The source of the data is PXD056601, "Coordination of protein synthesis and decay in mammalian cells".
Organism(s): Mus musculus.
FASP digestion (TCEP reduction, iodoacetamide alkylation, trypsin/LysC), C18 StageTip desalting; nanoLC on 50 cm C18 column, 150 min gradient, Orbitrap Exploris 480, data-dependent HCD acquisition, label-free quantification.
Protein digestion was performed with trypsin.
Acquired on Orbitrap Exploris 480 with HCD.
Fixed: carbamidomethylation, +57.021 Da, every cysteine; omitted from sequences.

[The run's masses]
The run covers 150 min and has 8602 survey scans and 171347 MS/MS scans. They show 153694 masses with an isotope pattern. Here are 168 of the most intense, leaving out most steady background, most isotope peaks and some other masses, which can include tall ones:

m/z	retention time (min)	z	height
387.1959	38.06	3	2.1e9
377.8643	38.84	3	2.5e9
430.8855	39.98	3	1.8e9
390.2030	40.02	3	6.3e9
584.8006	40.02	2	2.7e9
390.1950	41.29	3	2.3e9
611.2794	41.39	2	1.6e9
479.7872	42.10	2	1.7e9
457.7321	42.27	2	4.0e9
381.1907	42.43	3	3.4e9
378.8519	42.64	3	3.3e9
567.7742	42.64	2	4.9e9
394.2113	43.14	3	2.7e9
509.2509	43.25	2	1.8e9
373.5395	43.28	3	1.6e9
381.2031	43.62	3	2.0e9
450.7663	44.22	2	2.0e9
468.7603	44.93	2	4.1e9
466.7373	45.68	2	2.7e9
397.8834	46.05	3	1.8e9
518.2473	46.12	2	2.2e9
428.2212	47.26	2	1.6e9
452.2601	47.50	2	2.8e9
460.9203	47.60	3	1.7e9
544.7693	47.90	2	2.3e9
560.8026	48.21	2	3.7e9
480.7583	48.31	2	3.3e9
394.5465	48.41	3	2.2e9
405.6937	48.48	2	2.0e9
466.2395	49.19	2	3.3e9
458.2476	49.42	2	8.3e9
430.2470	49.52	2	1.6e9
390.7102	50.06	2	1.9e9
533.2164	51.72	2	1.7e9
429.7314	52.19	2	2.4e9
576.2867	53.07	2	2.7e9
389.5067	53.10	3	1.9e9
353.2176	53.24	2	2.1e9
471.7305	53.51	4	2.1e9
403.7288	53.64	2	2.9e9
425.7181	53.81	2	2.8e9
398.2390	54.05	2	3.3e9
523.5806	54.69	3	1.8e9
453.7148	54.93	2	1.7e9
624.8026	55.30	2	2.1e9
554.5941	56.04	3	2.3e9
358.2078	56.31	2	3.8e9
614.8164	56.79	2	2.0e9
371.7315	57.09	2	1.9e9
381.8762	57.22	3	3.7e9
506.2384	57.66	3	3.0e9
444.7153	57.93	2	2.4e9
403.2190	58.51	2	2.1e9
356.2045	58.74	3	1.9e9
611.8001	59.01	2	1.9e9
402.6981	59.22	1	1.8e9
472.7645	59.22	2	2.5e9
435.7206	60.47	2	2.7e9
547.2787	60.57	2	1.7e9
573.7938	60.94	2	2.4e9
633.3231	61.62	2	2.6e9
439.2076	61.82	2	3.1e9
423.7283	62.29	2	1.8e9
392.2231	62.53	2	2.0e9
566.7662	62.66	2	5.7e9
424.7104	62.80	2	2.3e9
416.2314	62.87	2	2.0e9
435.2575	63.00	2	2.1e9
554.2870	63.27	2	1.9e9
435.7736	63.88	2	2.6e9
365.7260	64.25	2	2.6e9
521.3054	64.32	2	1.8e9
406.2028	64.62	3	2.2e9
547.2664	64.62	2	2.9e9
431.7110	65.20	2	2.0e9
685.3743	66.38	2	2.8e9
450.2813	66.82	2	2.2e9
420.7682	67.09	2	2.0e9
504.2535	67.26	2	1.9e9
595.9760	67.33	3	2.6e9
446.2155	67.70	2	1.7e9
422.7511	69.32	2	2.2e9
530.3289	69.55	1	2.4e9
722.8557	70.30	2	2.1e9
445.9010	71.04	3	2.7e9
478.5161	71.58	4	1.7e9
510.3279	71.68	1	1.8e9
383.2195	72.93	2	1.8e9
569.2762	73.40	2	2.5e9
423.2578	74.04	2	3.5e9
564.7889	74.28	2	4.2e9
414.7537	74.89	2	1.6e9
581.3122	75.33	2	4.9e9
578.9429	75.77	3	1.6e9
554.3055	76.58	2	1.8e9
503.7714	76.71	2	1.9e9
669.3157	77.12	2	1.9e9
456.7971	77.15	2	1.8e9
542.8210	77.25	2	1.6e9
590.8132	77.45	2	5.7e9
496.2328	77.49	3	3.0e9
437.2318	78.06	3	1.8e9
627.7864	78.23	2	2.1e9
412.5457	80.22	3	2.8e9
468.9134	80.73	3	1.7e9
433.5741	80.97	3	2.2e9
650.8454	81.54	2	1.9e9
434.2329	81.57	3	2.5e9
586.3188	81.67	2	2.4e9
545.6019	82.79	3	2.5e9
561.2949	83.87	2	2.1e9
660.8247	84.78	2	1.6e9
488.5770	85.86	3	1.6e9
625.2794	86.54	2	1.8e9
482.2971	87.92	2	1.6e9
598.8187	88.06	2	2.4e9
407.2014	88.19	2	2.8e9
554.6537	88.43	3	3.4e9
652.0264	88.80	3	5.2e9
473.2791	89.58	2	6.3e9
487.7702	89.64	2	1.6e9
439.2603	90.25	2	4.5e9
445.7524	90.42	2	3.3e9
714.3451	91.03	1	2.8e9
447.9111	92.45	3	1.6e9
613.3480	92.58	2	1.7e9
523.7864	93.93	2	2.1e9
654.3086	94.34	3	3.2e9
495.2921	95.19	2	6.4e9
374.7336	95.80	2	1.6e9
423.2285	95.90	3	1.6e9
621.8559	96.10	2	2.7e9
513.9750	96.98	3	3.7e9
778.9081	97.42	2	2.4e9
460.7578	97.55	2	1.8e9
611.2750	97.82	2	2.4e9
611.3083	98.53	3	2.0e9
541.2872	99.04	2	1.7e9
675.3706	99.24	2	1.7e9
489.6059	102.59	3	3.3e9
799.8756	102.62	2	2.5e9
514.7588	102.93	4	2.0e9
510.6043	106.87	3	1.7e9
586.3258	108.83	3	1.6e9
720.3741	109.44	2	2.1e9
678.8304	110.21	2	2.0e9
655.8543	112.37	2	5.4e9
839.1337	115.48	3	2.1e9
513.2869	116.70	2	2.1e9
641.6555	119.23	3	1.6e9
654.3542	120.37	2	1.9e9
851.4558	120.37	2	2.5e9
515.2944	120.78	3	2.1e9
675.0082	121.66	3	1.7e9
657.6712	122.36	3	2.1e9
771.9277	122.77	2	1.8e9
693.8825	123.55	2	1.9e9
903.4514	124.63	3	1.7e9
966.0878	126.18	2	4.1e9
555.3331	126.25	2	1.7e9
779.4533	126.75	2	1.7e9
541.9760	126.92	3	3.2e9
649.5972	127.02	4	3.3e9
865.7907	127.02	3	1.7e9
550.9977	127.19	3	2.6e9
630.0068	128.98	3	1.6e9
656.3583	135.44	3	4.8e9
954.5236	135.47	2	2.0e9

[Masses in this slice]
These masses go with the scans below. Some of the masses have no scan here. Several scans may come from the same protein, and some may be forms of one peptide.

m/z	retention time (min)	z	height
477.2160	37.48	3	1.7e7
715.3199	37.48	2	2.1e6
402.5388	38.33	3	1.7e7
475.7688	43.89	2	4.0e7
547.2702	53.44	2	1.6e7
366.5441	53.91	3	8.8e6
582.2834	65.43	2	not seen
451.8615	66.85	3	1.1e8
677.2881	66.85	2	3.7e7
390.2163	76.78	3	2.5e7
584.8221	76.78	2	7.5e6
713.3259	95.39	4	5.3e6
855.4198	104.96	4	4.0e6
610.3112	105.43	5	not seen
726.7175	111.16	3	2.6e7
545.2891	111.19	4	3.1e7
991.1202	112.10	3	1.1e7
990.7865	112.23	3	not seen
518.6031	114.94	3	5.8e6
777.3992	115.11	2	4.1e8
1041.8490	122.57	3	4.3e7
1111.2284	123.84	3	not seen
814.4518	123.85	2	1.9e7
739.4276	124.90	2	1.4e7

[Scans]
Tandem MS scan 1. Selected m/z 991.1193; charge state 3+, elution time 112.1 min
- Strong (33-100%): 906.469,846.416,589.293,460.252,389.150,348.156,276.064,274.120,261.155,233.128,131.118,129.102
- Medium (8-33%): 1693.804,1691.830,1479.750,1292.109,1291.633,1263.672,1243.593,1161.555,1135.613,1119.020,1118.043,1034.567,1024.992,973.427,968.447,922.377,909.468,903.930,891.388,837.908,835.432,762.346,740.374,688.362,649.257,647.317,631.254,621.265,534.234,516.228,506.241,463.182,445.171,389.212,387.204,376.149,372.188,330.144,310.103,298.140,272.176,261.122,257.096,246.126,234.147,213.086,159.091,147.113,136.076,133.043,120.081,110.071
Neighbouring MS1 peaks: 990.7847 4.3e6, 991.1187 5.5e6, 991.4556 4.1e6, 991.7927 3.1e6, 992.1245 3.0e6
Putative IDs:
1) ICDPYSWLEDPDSEQTKAFVEAQNK picked at isotope +1 (confidence 0.99)
From: Prolyl endopeptidase (Prep, Q9QUR6)
Annotation:
846.416  y15 2+
274.120  b2
276.064  int CD
389.150  b3
460.252  y4
233.128  int PY-CO
589.293  y5
906.469  y8
348.156  int PYS
261.155  y2
129.102  y1-H2O
1024.992  y18 2+
136.076  immonium Y
835.432  y7
1691.830  y15
688.362  y6
246.126  a2
261.122  int PY
968.447  y17 2+
213.086  int DP
903.930  y16 2+
1118.043  y19 2+
1161.555  y20 2+
631.254  b5-H2O
1135.613  y10
463.182  int DPYS
740.374  y13 2+
1034.567  y9
376.149  int DPY
372.188  y3-NH3
147.113  y1
330.144  int PYS-H2O
649.257  b5
534.234  int PYSW
159.091  immonium W
837.908  y15-NH3 2+
389.212  y3
120.081  immonium F
922.377  b7
1479.750  y13
387.204  int SWL
133.043  immonium C(cam)
647.317  int PYSWL
1263.672  y11

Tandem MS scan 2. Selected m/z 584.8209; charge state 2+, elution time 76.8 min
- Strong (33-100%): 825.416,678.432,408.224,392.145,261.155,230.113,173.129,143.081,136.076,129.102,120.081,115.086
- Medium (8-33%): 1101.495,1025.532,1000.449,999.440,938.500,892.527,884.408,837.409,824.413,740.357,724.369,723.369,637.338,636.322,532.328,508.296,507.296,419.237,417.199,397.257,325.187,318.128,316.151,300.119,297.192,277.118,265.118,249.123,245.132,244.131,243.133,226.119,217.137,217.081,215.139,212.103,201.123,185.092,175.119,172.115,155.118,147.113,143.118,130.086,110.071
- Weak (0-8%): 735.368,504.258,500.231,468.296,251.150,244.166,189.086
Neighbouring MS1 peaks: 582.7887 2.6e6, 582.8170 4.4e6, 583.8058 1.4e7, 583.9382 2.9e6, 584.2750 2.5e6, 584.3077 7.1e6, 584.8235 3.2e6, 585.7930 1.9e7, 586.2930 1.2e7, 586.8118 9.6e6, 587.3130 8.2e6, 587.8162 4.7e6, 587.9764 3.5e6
Putative IDs:
1) FEDVPIAHIK (confidence 0.99)
From: Small ribosomal subunit protein uS11m (Mrps11, Q9DCA2)
Annotation:
120.081  immonium F
129.102  y1-H2O
678.432  y6
392.145  b3
110.071  immonium H
147.113  y1
249.123  a2
277.118  b2
130.086  y1-NH3
532.328  int PIAHI
397.257  y3
892.527  y8
468.296  y4
Likely co-fragmented peptide: AASITSEVFNK (2+, m/z 583.81): b2 143.081, b3 230.113, y2 261.155, y3 408.224, y4 507.296, y6 723.369, y7 824.413

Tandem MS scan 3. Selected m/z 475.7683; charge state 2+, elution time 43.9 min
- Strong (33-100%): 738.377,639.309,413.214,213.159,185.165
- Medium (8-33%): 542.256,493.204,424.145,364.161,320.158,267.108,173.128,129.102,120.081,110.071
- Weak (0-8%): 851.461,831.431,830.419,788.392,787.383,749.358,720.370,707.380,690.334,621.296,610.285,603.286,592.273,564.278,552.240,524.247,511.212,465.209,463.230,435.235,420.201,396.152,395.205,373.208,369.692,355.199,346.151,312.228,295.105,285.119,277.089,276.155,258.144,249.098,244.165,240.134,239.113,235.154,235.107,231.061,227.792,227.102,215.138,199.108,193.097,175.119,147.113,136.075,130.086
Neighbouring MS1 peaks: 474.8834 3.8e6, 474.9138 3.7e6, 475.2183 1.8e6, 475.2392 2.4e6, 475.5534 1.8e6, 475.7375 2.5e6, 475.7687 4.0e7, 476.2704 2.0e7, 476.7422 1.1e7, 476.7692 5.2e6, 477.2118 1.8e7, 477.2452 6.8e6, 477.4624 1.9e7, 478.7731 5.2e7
Putative IDs:
1) VLVPEHEK (confidence 0.99)
From: Prolyl endopeptidase (Prep, Q9QUR6)
Annotation:
639.309  y5
185.165  a2
213.159  b2
413.214  y3
738.377  y6
110.071  immonium H
267.108  int EH
493.204  int PEHE
320.158  y5 2+
364.161  int PEH
129.102  y1-H2O
542.256  y4
621.296  y5-H2O
147.113  y1
851.461  y7
249.098  int EH-H2O
130.086  y1-NH3
463.230  int VPEH
276.155  y2
258.144  y2-H2O
524.247  y4-H2O
395.205  y3-H2O
720.370  y6-H2O
396.152  int EHE
239.113  int EH-CO
227.102  int PE
312.228  b3
369.692  y6 2+
199.108  int PE-CO
346.151  int PEH-H2O

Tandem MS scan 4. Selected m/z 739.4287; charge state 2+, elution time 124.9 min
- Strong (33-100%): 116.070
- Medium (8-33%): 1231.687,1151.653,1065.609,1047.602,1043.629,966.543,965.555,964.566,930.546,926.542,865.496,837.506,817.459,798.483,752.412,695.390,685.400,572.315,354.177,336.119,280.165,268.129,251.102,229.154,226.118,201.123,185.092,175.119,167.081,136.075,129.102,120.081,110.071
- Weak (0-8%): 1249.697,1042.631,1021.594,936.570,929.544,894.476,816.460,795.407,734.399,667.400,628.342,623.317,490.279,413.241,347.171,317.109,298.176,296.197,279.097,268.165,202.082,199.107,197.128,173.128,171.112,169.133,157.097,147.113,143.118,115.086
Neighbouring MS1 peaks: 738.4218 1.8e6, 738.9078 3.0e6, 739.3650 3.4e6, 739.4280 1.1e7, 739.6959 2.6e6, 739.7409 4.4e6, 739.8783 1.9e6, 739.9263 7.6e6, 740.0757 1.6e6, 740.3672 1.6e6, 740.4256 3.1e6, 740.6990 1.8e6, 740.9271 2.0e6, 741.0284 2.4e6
Putative IDs:
1) LSLMLHGLVTPSLP (confidence 0.99)
From: Enhancer of mRNA-decapping protein 4 (Edc4, Q3UJB9)
Annotation:
116.070  y1
964.566  b9
865.496  b8
1047.602  b10-H2O
752.412  b7
167.081  int PS-H2O
1065.609  b10
1231.687  b12-H2O
695.390  b6
185.092  int PS
201.123  b2
110.071  immonium H
837.506  a8
229.154  y2
298.176  y3-H2O
1249.697  b12
667.400  a6
157.097  int PS-CO
173.128  a2
296.197  b3-H2O
413.241  y4
199.107  int TP
171.112  int GL
143.118  int GL-CO
936.570  a9
734.399  b7-H2O

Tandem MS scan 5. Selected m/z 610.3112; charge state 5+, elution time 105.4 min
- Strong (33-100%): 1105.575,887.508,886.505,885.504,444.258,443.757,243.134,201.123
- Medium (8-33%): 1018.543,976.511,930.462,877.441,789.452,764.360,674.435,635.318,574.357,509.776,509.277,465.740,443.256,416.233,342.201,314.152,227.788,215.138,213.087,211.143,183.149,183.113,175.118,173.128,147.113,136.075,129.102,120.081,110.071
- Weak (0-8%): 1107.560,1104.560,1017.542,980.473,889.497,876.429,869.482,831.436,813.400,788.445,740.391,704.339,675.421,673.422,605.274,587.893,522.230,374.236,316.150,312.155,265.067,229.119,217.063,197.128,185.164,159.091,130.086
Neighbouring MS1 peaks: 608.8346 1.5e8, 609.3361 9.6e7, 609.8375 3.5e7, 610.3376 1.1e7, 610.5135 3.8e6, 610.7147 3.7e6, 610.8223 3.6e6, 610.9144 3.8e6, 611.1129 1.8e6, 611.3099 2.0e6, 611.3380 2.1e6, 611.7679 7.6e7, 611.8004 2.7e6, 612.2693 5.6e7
Putative IDs:
1) LPPIFAGNKEELIHHMDEVNDELMKK (confidence 0.60)
From: Epidermal growth factor receptor kinase substrate 8-like protein 2 (Eps8l2, Q99K30), if the peptide is right
Annotation:
1105.575  y9
877.441  y7
976.511  y8
129.102  y1-H2O
183.149  a2
120.081  immonium F
147.113  y1
110.071  immonium H
211.143  b2
876.429  y22 3+
130.086  y1-NH3
Likely co-fragmented peptide: ISMPDVSLNLK (2+, m/z 608.83): b2 201.123, y3 374.236, y5 574.357, y6 673.422, y7 788.445, y8 885.504

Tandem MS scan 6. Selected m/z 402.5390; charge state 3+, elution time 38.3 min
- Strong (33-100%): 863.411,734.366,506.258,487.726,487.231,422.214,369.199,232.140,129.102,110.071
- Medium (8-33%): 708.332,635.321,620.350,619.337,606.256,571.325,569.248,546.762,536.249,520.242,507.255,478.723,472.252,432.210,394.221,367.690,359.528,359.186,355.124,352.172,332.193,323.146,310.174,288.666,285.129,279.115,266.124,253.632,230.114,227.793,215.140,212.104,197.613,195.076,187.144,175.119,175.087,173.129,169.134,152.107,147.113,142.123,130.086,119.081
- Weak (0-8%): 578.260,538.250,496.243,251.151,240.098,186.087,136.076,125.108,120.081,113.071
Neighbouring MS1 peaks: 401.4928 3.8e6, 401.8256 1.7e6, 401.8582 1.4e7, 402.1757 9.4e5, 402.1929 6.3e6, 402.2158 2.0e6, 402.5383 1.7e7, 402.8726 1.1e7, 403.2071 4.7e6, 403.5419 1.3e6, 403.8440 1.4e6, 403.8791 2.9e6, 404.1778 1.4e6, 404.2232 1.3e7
Putative IDs:
1) LTQEDLHHGR (confidence 0.99)
From: Sodium/hydrogen exchanger 8 (Slc9a8, Q8R4D1)
Annotation:
110.071  immonium H
369.199  y3
487.726  y8-NH3 2+
506.258  y4
232.140  y2
863.411  y7
487.231  y8-H2O 2+
734.366  y6
187.144  a2
253.632  y4 2+
230.114  int TQ
619.337  y5
175.119  y1
546.762  y9 2+
569.248  b5-H2O
310.174  y5 2+
212.104  int TQ-H2O
215.140  b2
367.690  y6 2+
432.210  y7 2+
352.172  y3-NH3
496.243  y8 2+
538.250  y9-NH3 2+
251.151  int LH

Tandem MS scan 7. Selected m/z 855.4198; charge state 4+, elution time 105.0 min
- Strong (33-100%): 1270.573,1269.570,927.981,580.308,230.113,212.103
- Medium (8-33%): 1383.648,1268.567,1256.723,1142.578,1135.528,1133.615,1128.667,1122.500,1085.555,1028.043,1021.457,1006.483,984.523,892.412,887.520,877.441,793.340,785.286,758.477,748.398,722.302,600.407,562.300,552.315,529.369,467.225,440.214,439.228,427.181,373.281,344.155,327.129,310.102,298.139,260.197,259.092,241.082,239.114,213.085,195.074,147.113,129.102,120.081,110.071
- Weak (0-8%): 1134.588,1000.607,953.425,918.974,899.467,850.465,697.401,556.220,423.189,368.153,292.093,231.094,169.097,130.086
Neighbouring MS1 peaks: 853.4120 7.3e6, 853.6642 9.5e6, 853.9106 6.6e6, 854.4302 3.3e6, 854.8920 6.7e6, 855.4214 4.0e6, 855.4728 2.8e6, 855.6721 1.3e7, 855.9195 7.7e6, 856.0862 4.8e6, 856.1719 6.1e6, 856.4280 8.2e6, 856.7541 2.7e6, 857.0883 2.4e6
Putative IDs:
1) HTEVLPAEEENDSLGTESSHGAGALESAAGVLIK (confidence 0.99)
From: Enhancer of mRNA-decapping protein 4 (Edc4, Q3UJB9)
Annotation:
580.308  b5
927.981  y20 2+
230.113  int SAA
467.225  b4
877.441  b8
748.398  b7
110.071  immonium H
259.092  int EE
1006.483  b9
758.477  y8
1028.043  y22 2+
373.281  y3
298.139  int PAE
562.300  b5-H2O
984.523  y21 2+
147.113  y1
129.102  y1-H2O
1256.723  y14
239.114  b2
552.315  a5
887.520  y9
529.369  y5
260.197  y2
1135.528  b10
427.181  int PAEE
600.407  y6
241.082  int EE-H2O
1142.578  y24 2+
1128.667  y12
439.228  b8 2+
1085.555  y23 2+
899.467  y19 2+
169.097  int PA
918.974  y20-H2O 2+
1000.607  y10
368.153  b3
130.086  y1-NH3
Likely co-fragmented peptide: NPDIFTEVANCCIR (2+, m/z 854.89): b2 212.103, b3 327.129, b4 440.214, y5 722.302, y6 793.340, y7 892.412, y8 1021.457, y9 1122.500, y10 1269.570

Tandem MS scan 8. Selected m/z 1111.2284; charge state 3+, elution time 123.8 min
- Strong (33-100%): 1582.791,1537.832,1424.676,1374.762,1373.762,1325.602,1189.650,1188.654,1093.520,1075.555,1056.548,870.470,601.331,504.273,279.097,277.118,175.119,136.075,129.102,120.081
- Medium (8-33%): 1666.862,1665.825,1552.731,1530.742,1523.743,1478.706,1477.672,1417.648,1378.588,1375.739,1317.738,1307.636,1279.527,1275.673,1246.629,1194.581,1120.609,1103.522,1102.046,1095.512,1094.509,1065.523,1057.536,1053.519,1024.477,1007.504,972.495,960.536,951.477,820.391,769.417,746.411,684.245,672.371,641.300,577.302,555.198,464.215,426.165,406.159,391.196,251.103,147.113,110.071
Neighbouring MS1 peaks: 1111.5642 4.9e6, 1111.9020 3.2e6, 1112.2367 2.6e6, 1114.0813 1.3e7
Putative IDs:
1) HSTPSLLEAALTQEVATPDSQVWPTAPDITR (confidence 0.90)
From: Enhancer of mRNA-decapping protein 4 (Edc4, Q3UJB9)
Annotation:
870.470  y8
175.119  y1
1056.548  y9
601.331  y5
504.273  y4
1582.791  y14
110.071  immonium H
972.495  b19-H2O 2+
1120.609  b11
1007.504  b10
672.371  y6
1665.825  y15-H2O

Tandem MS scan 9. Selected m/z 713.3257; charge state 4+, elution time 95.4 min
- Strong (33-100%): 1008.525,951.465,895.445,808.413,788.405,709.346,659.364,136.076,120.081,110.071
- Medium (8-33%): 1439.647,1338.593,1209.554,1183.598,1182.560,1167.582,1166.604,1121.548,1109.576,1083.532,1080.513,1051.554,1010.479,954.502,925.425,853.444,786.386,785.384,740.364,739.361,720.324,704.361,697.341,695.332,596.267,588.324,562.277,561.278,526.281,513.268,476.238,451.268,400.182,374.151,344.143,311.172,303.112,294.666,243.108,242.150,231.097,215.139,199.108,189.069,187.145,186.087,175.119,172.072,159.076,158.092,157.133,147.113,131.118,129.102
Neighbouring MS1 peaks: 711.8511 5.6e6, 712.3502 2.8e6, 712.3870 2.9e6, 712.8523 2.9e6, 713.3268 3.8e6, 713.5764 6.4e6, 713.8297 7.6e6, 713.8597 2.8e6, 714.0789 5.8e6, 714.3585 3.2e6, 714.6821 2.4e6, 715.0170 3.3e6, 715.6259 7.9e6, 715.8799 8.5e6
Putative IDs:
1) MGNAIESEHLSELTEEEYEAHYIR (confidence 0.99)
From: Sodium/hydrogen exchanger 8 (Slc9a8, Q8R4D1)
Annotation:
136.076  immonium Y
659.364  y5
951.465  y7
788.405  y6
110.071  immonium H
1080.513  y8
588.324  y4
303.112  b3
175.119  y1
1209.554  y9
451.268  y3
189.069  b2
243.108  int GNA
374.151  b4
1338.593  y10
1439.647  y11
158.092  y1-NH3
476.238  y7 2+
294.666  y4 2+
720.324  y11 2+

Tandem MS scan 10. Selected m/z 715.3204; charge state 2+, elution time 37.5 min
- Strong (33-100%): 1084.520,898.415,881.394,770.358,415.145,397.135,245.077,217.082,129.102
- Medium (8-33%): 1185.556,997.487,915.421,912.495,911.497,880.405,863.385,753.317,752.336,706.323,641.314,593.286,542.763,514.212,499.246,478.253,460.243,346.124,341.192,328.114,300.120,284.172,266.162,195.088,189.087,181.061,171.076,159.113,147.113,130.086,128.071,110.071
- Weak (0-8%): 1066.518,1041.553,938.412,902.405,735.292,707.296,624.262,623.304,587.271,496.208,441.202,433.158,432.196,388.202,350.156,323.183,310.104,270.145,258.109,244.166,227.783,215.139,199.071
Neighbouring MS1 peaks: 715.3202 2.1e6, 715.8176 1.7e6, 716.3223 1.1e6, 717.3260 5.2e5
Putative IDs:
1) DETSVQEYHGHK (confidence 0.99)
From: Prolyl endopeptidase (Prep, Q9QUR6)
Annotation:
245.077  b2
217.082  a2
898.415  y7
881.394  y7-NH3
1084.520  y9
770.358  y6
415.145  b4-H2O
129.102  y1-H2O
997.487  y8
641.314  y5
341.192  y3
478.253  y4
328.114  b3-H2O
1185.556  y10
880.405  y7-H2O
346.124  b3
284.172  y2
147.113  y1
110.071  immonium H
514.212  b5-H2O
593.286  y10 2+
542.763  y9 2+
195.088  int HG
171.076  int TS-H2O
130.086  y1-NH3
499.246  y8 2+
266.162  y2-H2O
460.243  y4-H2O
189.087  int TS
258.109  int QE
433.158  b4
441.202  y7-NH3 2+
323.183  y3-H2O

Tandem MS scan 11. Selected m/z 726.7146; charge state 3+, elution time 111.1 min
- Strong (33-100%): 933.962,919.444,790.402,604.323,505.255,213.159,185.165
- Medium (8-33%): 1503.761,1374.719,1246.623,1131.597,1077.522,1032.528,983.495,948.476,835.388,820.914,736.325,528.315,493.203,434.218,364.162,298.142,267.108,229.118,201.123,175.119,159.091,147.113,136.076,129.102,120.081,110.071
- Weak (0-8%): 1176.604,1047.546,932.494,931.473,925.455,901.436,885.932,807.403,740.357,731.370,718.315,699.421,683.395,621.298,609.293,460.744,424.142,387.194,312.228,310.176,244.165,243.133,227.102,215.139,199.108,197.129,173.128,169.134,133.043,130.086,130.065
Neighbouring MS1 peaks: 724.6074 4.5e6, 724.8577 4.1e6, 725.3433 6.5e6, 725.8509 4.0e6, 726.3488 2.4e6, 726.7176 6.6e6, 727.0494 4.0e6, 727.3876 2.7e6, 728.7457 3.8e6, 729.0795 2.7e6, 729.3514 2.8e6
Compared with scan 3, the neutral mass is about 1227.60 Da heavier. The peaks in common include that scan's b2 and b3. Shifted by that mass, divided by the ion's charge: scan 3's y1 to 1374.719 (y11 here), y2 to 1503.761 (y12 here), y5 2+ to 933.962 (y15 2+ here), y6 2+ to 983.495 (y16 2+ here).
Putative IDs:
1) VLVPEHEKDVLEWVACVR (confidence 0.99)
From: Prolyl endopeptidase (Prep, Q9QUR6)
Annotation:
213.159  b2
185.165  a2
505.255  y4
790.402  y6
604.323  y5
919.444  y7
933.962  y15 2+
110.071  immonium H
159.091  immonium W
1032.528  y8
175.119  y1
1246.623  y10
820.914  y13 2+
1374.719  y11
493.203  int PEHE
1131.597  y9
267.108  int EH
364.162  int PEH
1503.761  y12
434.218  y3
983.495  y16 2+
736.325  int PEHEKD
621.298  int PEHEK
215.139  int LE-CO
312.228  b3
1047.546  b9
925.455  y15-NH3 2+
243.133  int LE
901.436  y7-H2O
133.043  immonium C(cam)
199.108  int PE-CO
387.194  y6-NH3 2+
197.129  int VP
169.134  int VP-CO
227.102  int PE

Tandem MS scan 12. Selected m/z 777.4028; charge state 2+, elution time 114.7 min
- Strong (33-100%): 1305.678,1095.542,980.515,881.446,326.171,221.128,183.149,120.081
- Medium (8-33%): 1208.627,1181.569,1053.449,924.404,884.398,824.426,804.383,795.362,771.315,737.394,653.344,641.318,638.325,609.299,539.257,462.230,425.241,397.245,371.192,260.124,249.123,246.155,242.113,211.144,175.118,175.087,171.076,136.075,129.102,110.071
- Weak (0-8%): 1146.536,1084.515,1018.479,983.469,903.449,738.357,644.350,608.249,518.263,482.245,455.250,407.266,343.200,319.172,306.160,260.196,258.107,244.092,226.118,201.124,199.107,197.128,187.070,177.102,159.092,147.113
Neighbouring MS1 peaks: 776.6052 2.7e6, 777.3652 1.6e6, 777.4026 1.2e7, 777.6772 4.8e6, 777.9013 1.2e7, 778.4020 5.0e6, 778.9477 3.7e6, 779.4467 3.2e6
Putative IDs:
1) TFPLDVGSVVGYSGR (confidence 0.99)
From: Prolyl endopeptidase (Prep, Q9QUR6)
Annotation:
881.446  y9
1095.542  y11
326.171  int PLD
221.128  a2
980.515  y10
183.149  int PL-CO
1305.678  y13
120.081  immonium F
638.325  y6
539.257  y5
1208.627  y12
824.426  y8
211.144  int PL
175.118  y1
136.075  immonium Y
249.123  b2
737.394  y7
653.344  y13 2+
425.241  int PLDV
319.172  y3
343.200  int VGSV
Likely co-fragmented peptide: AFVHWYVGEGMEEGEFSEAR (3+, m/z 777.34): y2 246.155, y4 462.230, y5 609.299, b5 641.318, y7 795.362, b6 804.383, b7 903.449, y8 924.404, y9 1053.449, b10 1146.536

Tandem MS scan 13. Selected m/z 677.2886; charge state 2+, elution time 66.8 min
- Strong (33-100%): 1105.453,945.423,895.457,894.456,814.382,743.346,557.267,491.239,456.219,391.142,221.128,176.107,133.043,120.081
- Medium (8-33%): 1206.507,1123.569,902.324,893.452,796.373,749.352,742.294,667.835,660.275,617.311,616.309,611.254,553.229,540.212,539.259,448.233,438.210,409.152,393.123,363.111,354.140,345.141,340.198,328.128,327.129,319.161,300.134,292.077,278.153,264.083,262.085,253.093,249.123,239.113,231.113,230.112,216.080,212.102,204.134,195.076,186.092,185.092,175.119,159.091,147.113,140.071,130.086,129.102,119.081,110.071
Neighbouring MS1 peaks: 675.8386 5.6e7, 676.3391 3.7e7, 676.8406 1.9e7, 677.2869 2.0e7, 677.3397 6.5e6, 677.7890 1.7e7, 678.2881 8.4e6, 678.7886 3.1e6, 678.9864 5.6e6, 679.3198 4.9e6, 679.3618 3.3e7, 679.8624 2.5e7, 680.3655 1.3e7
Putative IDs:
1) FTCMAWTHDGK (confidence 0.99)
From: Prolyl endopeptidase (Prep, Q9QUR6)
Annotation:
120.081  immonium F
814.382  y7
456.219  y4
557.267  y5
221.128  a2
133.043  immonium C(cam)
743.346  y6
945.423  y8
1105.453  y9
391.142  b3-H2O
129.102  y1-H2O
319.161  y3
204.134  y2
147.113  y1
253.093  int HD
409.152  b3
262.085  int TC
110.071  immonium H
249.123  b2
264.083  int CM-CO
292.077  int CM
354.140  int THD
130.086  y1-NH3
231.113  b2-H2O
438.210  y4-H2O
1206.507  y10
539.259  y5-H2O
796.373  y7-H2O
159.091  immonium W
553.229  y9 2+
239.113  int TH
393.123  int TCM

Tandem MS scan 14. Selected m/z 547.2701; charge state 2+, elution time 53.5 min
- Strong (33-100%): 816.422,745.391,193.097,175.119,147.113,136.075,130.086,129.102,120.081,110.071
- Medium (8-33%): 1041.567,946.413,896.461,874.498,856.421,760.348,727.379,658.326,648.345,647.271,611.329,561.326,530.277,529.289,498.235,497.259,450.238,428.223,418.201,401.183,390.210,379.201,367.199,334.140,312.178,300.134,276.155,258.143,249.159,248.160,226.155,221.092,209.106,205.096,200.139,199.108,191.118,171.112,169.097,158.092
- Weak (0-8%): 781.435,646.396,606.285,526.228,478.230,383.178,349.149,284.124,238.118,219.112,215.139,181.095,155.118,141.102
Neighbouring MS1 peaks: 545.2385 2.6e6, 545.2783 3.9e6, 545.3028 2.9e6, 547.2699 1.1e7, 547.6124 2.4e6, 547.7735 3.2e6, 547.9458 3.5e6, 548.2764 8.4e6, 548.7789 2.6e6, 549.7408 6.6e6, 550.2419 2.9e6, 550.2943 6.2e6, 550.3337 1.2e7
Putative IDs:
1) GYQPTPAMTK (confidence 0.99)
From: Epidermal growth factor receptor kinase substrate 8-like protein 2 (Eps8l2, Q99K30)
Annotation:
193.097  a2
129.102  y1-H2O
136.075  immonium Y
745.391  y7
147.113  y1
130.086  y1-NH3
428.223  y8-H2O 2+
221.092  b2
401.183  int TPAM
379.201  y3
248.160  y2
856.421  y8-NH3
727.379  y7-H2O
367.199  int PTPA
450.238  y4
498.235  int PTPAM
349.149  b3

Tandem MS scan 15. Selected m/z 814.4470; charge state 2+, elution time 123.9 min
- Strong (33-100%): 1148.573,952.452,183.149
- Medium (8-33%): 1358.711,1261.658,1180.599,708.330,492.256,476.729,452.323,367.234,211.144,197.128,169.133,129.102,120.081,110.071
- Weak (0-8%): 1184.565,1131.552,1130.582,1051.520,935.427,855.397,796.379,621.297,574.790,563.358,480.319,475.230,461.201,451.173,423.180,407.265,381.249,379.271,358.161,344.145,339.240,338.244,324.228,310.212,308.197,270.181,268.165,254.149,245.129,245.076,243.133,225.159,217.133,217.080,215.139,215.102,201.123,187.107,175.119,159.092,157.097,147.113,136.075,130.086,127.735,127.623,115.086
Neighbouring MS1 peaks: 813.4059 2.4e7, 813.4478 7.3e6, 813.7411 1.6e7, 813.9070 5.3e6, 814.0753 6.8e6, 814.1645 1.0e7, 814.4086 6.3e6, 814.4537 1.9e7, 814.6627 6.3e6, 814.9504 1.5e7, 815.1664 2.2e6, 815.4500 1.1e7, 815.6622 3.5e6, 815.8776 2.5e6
Putative IDs:
1) VGLPLPVPFSEPGYR (confidence 0.99)
From: Epidermal growth factor receptor kinase substrate 8-like protein 2 (Eps8l2, Q99K30)
Annotation:
1148.573  y10
952.452  y8
183.149  int LP-CO
211.144  int LP
476.729  y8 2+
492.256  y4
169.133  int PV-CO
367.234  b4
1358.711  y12
197.128  int PV
120.081  immonium F
129.102  a2
452.323  a5
708.330  y6
1261.658  y11
339.240  a4
308.197  int PLP
175.119  y1
475.230  y4-NH3
268.165  int GLP
136.075  immonium Y
407.265  int PLPV
1051.520  y9
855.397  y7
270.181  b3
310.212  int LPV
217.133  int PF-CO
480.319  b5
157.097  b2
245.129  int PF
381.249  int GLPL
935.427  y8-NH3
461.201  int PFSE
1131.552  y10-NH3
621.297  y5
574.790  y10 2+
324.228  int LPL
217.080  int SE

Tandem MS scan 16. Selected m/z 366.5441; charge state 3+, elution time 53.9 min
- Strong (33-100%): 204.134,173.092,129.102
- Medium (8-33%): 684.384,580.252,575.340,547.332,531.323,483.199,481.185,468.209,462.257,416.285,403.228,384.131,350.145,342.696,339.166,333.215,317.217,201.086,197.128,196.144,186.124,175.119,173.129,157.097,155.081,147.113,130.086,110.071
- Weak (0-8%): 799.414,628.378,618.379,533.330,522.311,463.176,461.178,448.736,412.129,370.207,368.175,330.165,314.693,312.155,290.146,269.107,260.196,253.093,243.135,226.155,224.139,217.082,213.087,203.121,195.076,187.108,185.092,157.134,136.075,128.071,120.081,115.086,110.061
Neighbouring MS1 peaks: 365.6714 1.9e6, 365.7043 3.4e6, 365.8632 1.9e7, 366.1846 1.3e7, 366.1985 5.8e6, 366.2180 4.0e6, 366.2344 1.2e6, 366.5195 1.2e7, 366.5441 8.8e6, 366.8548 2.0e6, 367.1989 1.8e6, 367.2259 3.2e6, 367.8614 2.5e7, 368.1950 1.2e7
Putative IDs:
1) KFFQMVGLK (confidence 0.90)
From: Parvalbumin alpha (Pvalb, P32848)
Annotation:
129.102  y1-H2O
147.113  y1
130.086  y1-NH3
317.217  y3
416.285  y4
120.081  immonium F
260.196  y2

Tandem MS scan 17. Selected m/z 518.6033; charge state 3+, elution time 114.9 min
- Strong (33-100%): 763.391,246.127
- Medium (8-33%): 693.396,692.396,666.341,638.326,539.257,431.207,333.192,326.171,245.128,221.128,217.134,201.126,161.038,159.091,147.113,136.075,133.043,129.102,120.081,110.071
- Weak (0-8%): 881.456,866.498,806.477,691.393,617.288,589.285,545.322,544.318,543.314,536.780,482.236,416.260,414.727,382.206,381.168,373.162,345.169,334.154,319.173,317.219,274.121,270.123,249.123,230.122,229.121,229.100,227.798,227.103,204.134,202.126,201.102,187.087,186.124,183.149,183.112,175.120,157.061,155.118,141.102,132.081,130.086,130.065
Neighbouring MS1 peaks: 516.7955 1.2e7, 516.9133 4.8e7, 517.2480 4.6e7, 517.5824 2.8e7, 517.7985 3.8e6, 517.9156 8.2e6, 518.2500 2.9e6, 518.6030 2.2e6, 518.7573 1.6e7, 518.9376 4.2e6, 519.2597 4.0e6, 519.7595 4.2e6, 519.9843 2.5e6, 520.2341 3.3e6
The same neutral mass as scan 12, at another charge and at about the same time. The peaks in common include that scan's b2, y1, y3, y5, y6 and y9.
Putative IDs:
1) TFPLDVGSVVGYSGR (confidence 0.99)
From: Prolyl endopeptidase (Prep, Q9QUR6)
Annotation:
136.075  immonium Y
539.257  y5
120.081  immonium F
221.128  a2
638.326  y6
482.236  y4
175.120  y1
881.456  y9
249.123  b2
319.173  y3

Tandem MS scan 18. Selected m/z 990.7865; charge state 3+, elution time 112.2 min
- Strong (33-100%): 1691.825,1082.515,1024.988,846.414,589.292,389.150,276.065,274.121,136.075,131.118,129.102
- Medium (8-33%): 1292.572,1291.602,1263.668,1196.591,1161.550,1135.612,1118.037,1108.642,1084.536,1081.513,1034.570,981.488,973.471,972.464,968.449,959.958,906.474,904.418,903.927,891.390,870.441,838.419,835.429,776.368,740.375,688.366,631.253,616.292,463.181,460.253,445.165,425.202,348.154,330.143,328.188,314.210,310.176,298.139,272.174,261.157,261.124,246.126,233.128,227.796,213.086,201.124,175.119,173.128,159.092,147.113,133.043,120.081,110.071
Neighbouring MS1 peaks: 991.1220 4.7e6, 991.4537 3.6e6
Putative IDs:
1) ICDPYSWLEDPDSEQTKAFVEAQNK (confidence 0.99)
From: Prolyl endopeptidase (Prep, Q9QUR6)
Annotation:
846.414  y15 2+
129.102  y1-H2O
389.150  b3
276.065  int CD
274.121  b2
136.075  immonium Y
1024.988  y18 2+
1691.825  y15
589.292  y5
835.429  y7
233.128  int PY-CO
460.253  y4
968.449  y17 2+
906.474  y8
1161.550  y20 2+
261.157  y2
348.154  int PYS
120.081  immonium F
903.927  y16 2+
740.375  y13 2+
147.113  y1
1291.602  y22 2+
246.126  a2
1118.037  y19 2+
213.086  int DP
1135.612  y10
261.124  int PY
688.366  y6
159.092  immonium W
631.253  b5-H2O
1034.570  y9
330.143  int PYS-H2O
463.181  int DPYS
1263.668  y11
133.043  immonium C(cam)

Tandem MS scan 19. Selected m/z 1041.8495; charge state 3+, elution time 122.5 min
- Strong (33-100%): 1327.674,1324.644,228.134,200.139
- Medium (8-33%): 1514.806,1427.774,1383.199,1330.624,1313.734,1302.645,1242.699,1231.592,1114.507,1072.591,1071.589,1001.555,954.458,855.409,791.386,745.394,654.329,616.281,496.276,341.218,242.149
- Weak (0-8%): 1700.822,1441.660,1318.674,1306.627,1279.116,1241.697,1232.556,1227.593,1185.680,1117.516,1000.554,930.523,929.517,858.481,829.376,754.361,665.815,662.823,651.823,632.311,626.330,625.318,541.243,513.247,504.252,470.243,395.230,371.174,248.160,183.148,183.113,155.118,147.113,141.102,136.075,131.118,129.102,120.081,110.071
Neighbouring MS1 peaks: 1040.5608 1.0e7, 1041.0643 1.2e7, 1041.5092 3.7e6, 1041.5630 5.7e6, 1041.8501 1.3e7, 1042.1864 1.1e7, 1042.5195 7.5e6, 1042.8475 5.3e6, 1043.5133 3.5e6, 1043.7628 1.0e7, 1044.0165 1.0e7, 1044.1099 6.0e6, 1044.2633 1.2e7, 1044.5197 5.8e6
Putative IDs:
1) NIIQPPSCVLHYYNVPLCVTEETFTK picked at isotope +1 (confidence 0.90)
Annotation:
200.139  a2
228.134  b2
1324.644  y11
341.218  b3
242.149  int IQ
855.409  y7
654.329  int PPSCVL
1114.507  y9
496.276  y4
625.318  y5
129.102  y1-H2O
120.081  immonium F
136.075  immonium Y
541.243  int PPSCV
395.230  y3
1227.593  y10
754.361  y6
110.071  immonium H
248.160  y2
371.174  int PLC
662.823  y11 2+
1700.822  y14
1279.116  y21 2+
147.113  y1
1306.627  y11-H2O
470.243  int VPLC

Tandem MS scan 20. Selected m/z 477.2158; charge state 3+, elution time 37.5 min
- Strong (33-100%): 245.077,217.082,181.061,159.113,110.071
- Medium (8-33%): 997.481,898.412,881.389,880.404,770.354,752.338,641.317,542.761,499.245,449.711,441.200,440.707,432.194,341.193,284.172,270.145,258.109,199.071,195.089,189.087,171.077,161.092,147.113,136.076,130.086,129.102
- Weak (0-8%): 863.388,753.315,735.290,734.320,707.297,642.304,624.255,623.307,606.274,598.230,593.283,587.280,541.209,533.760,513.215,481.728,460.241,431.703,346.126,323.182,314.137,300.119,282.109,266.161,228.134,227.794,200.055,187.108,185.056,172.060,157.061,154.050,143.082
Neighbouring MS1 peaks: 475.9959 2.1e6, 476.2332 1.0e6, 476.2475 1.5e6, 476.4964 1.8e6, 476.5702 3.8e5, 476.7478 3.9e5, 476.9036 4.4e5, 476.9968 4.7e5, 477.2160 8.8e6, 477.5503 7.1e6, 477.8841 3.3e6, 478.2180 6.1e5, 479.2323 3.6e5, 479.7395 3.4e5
The same neutral mass as scan 10, at another charge and at about the same time. The peaks in common include that scan's y3, y5, y6, y7, y8, y8 2+, y9 2+ and y10 2+.
Putative IDs:
1) DETSVQEYHGHK (confidence 0.99)
From: Prolyl endopeptidase (Prep, Q9QUR6)
Annotation:
217.082  a2
245.077  b2
110.071  immonium H
159.113  int SV-CO
441.200  y7-NH3 2+
129.102  y1-H2O
898.412  y7
770.354  y6
881.389  y7-NH3
147.113  y1
641.317  y5
341.193  y3
440.707  y7-H2O 2+
189.087  int TS
499.245  y8 2+
542.761  y9 2+
161.092  int TS-CO
130.086  y1-NH3
880.404  y7-H2O
195.089  int HG
449.711  y7 2+
136.076  immonium Y
997.481  y8
171.077  int TS-H2O
284.172  y2
258.109  int QE
266.161  y2-H2O
187.108  int SV
593.283  y10 2+
228.134  int VQ
323.182  y3-H2O
460.241  y4-H2O
533.760  y9-H2O 2+
346.126  b3

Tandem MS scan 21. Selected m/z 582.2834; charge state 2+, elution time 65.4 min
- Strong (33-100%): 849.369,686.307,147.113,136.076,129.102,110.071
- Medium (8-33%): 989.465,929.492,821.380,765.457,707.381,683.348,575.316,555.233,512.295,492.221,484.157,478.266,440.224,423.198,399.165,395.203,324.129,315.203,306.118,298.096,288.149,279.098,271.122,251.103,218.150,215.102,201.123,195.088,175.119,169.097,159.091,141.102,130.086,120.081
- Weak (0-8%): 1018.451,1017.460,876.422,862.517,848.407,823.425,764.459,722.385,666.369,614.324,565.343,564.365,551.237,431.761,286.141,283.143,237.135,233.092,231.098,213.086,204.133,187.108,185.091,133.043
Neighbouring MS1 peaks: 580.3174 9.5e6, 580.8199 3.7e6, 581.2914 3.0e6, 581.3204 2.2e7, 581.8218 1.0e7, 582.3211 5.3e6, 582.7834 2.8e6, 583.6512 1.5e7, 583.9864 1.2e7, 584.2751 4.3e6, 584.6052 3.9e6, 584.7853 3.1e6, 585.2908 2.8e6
Putative IDs:
1) MRPWDYPAK (confidence 0.99)
From: Small ribosomal subunit protein mS34 (Mrps34, Q9JIK9)
Annotation:
136.076  immonium Y
686.307  b5
129.102  y1-H2O
147.113  y1
849.369  b6
130.086  y1-NH3
315.203  y3
271.122  b2-NH3
989.465  a8
399.165  int PWD
288.149  b2
159.091  immonium W
478.266  y4
251.103  int DY-CO
141.102  int PA-CO
821.380  a6
169.097  int PA
201.123  y2-NH3
279.098  int DY
218.150  y2
1017.460  b8
286.141  b4 2+
876.422  y7

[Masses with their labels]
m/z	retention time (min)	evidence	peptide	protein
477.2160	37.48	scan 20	DETSVQEYHGHK	Prep
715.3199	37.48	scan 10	DETSVQEYHGHK	Prep
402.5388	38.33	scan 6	LTQEDLHHGR	Slc9a8
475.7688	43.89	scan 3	VLVPEHEK	Prep
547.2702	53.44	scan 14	GYQPTPAMTK	Eps8l2
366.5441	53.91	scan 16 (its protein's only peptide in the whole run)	KFFQMVGLK	Pvalb (rests on one peptide)
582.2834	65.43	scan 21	MRPWDYPAK	Mrps34
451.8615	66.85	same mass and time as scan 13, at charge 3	FTCMAWTHDGK	Prep
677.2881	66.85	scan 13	FTCMAWTHDGK	Prep
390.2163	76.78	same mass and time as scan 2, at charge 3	FEDVPIAHIK	Mrps11
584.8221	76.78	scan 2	FEDVPIAHIK	Mrps11
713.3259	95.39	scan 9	MGNAIESEHLSELTEEEYEAHYIR	Slc9a8
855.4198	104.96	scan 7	HTEVLPAEEENDSLGTESSHGAGALESAAGVLIK	Edc4
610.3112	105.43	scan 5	LPPIFAGNKEELIHHMDEVNDELMKK (uncertain)	Eps8l2, if the peptide is right
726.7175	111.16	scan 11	VLVPEHEKDVLEWVACVR	Prep
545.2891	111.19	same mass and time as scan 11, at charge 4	VLVPEHEKDVLEWVACVR	Prep
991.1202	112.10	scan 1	ICDPYSWLEDPDSEQTKAFVEAQNK picked at isotope +1	Prep
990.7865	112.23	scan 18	ICDPYSWLEDPDSEQTKAFVEAQNK	Prep
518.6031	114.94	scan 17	TFPLDVGSVVGYSGR	Prep
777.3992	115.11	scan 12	TFPLDVGSVVGYSGR	Prep
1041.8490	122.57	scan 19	NIIQPPSCVLHYYNVPLCVTEETFTK picked at isotope +1	-
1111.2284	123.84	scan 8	HSTPSLLEAALTQEVATPDSQVWPTAPDITR	Edc4
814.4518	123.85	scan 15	VGLPLPVPFSEPGYR	Eps8l2
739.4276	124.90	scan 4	LSLMLHGLVTPSLP	Edc4

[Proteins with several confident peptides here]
- Scans 1, 3, 10, 11, 12, 13, 17, 18 and 20: 6 peptides of Prolyl endopeptidase (Prep, Q9QUR6). These scans cover residues 12-48, 173-183, 328-345 and 374-388 of its 710 residues.
- Scans 4, 7 and 8: 3 peptides of Enhancer of mRNA-decapping protein 4 (Edc4, Q3UJB9). These scans cover residues 474-507, 810-840 and 1393-1406 of its 1406 residues.
- Scans 6 and 9: 2 peptides of Sodium/hydrogen exchanger 8 (Slc9a8, Q8R4D1). These scans cover residues 492-515 and 538-547 of its 576 residues.
- Scans 14 and 15: 2 peptides of Epidermal growth factor receptor kinase substrate 8-like protein 2 (Eps8l2, Q99K30). These scans cover residues 224-238 and 489-498 of its 729 residues. Scan 5 may belong here too.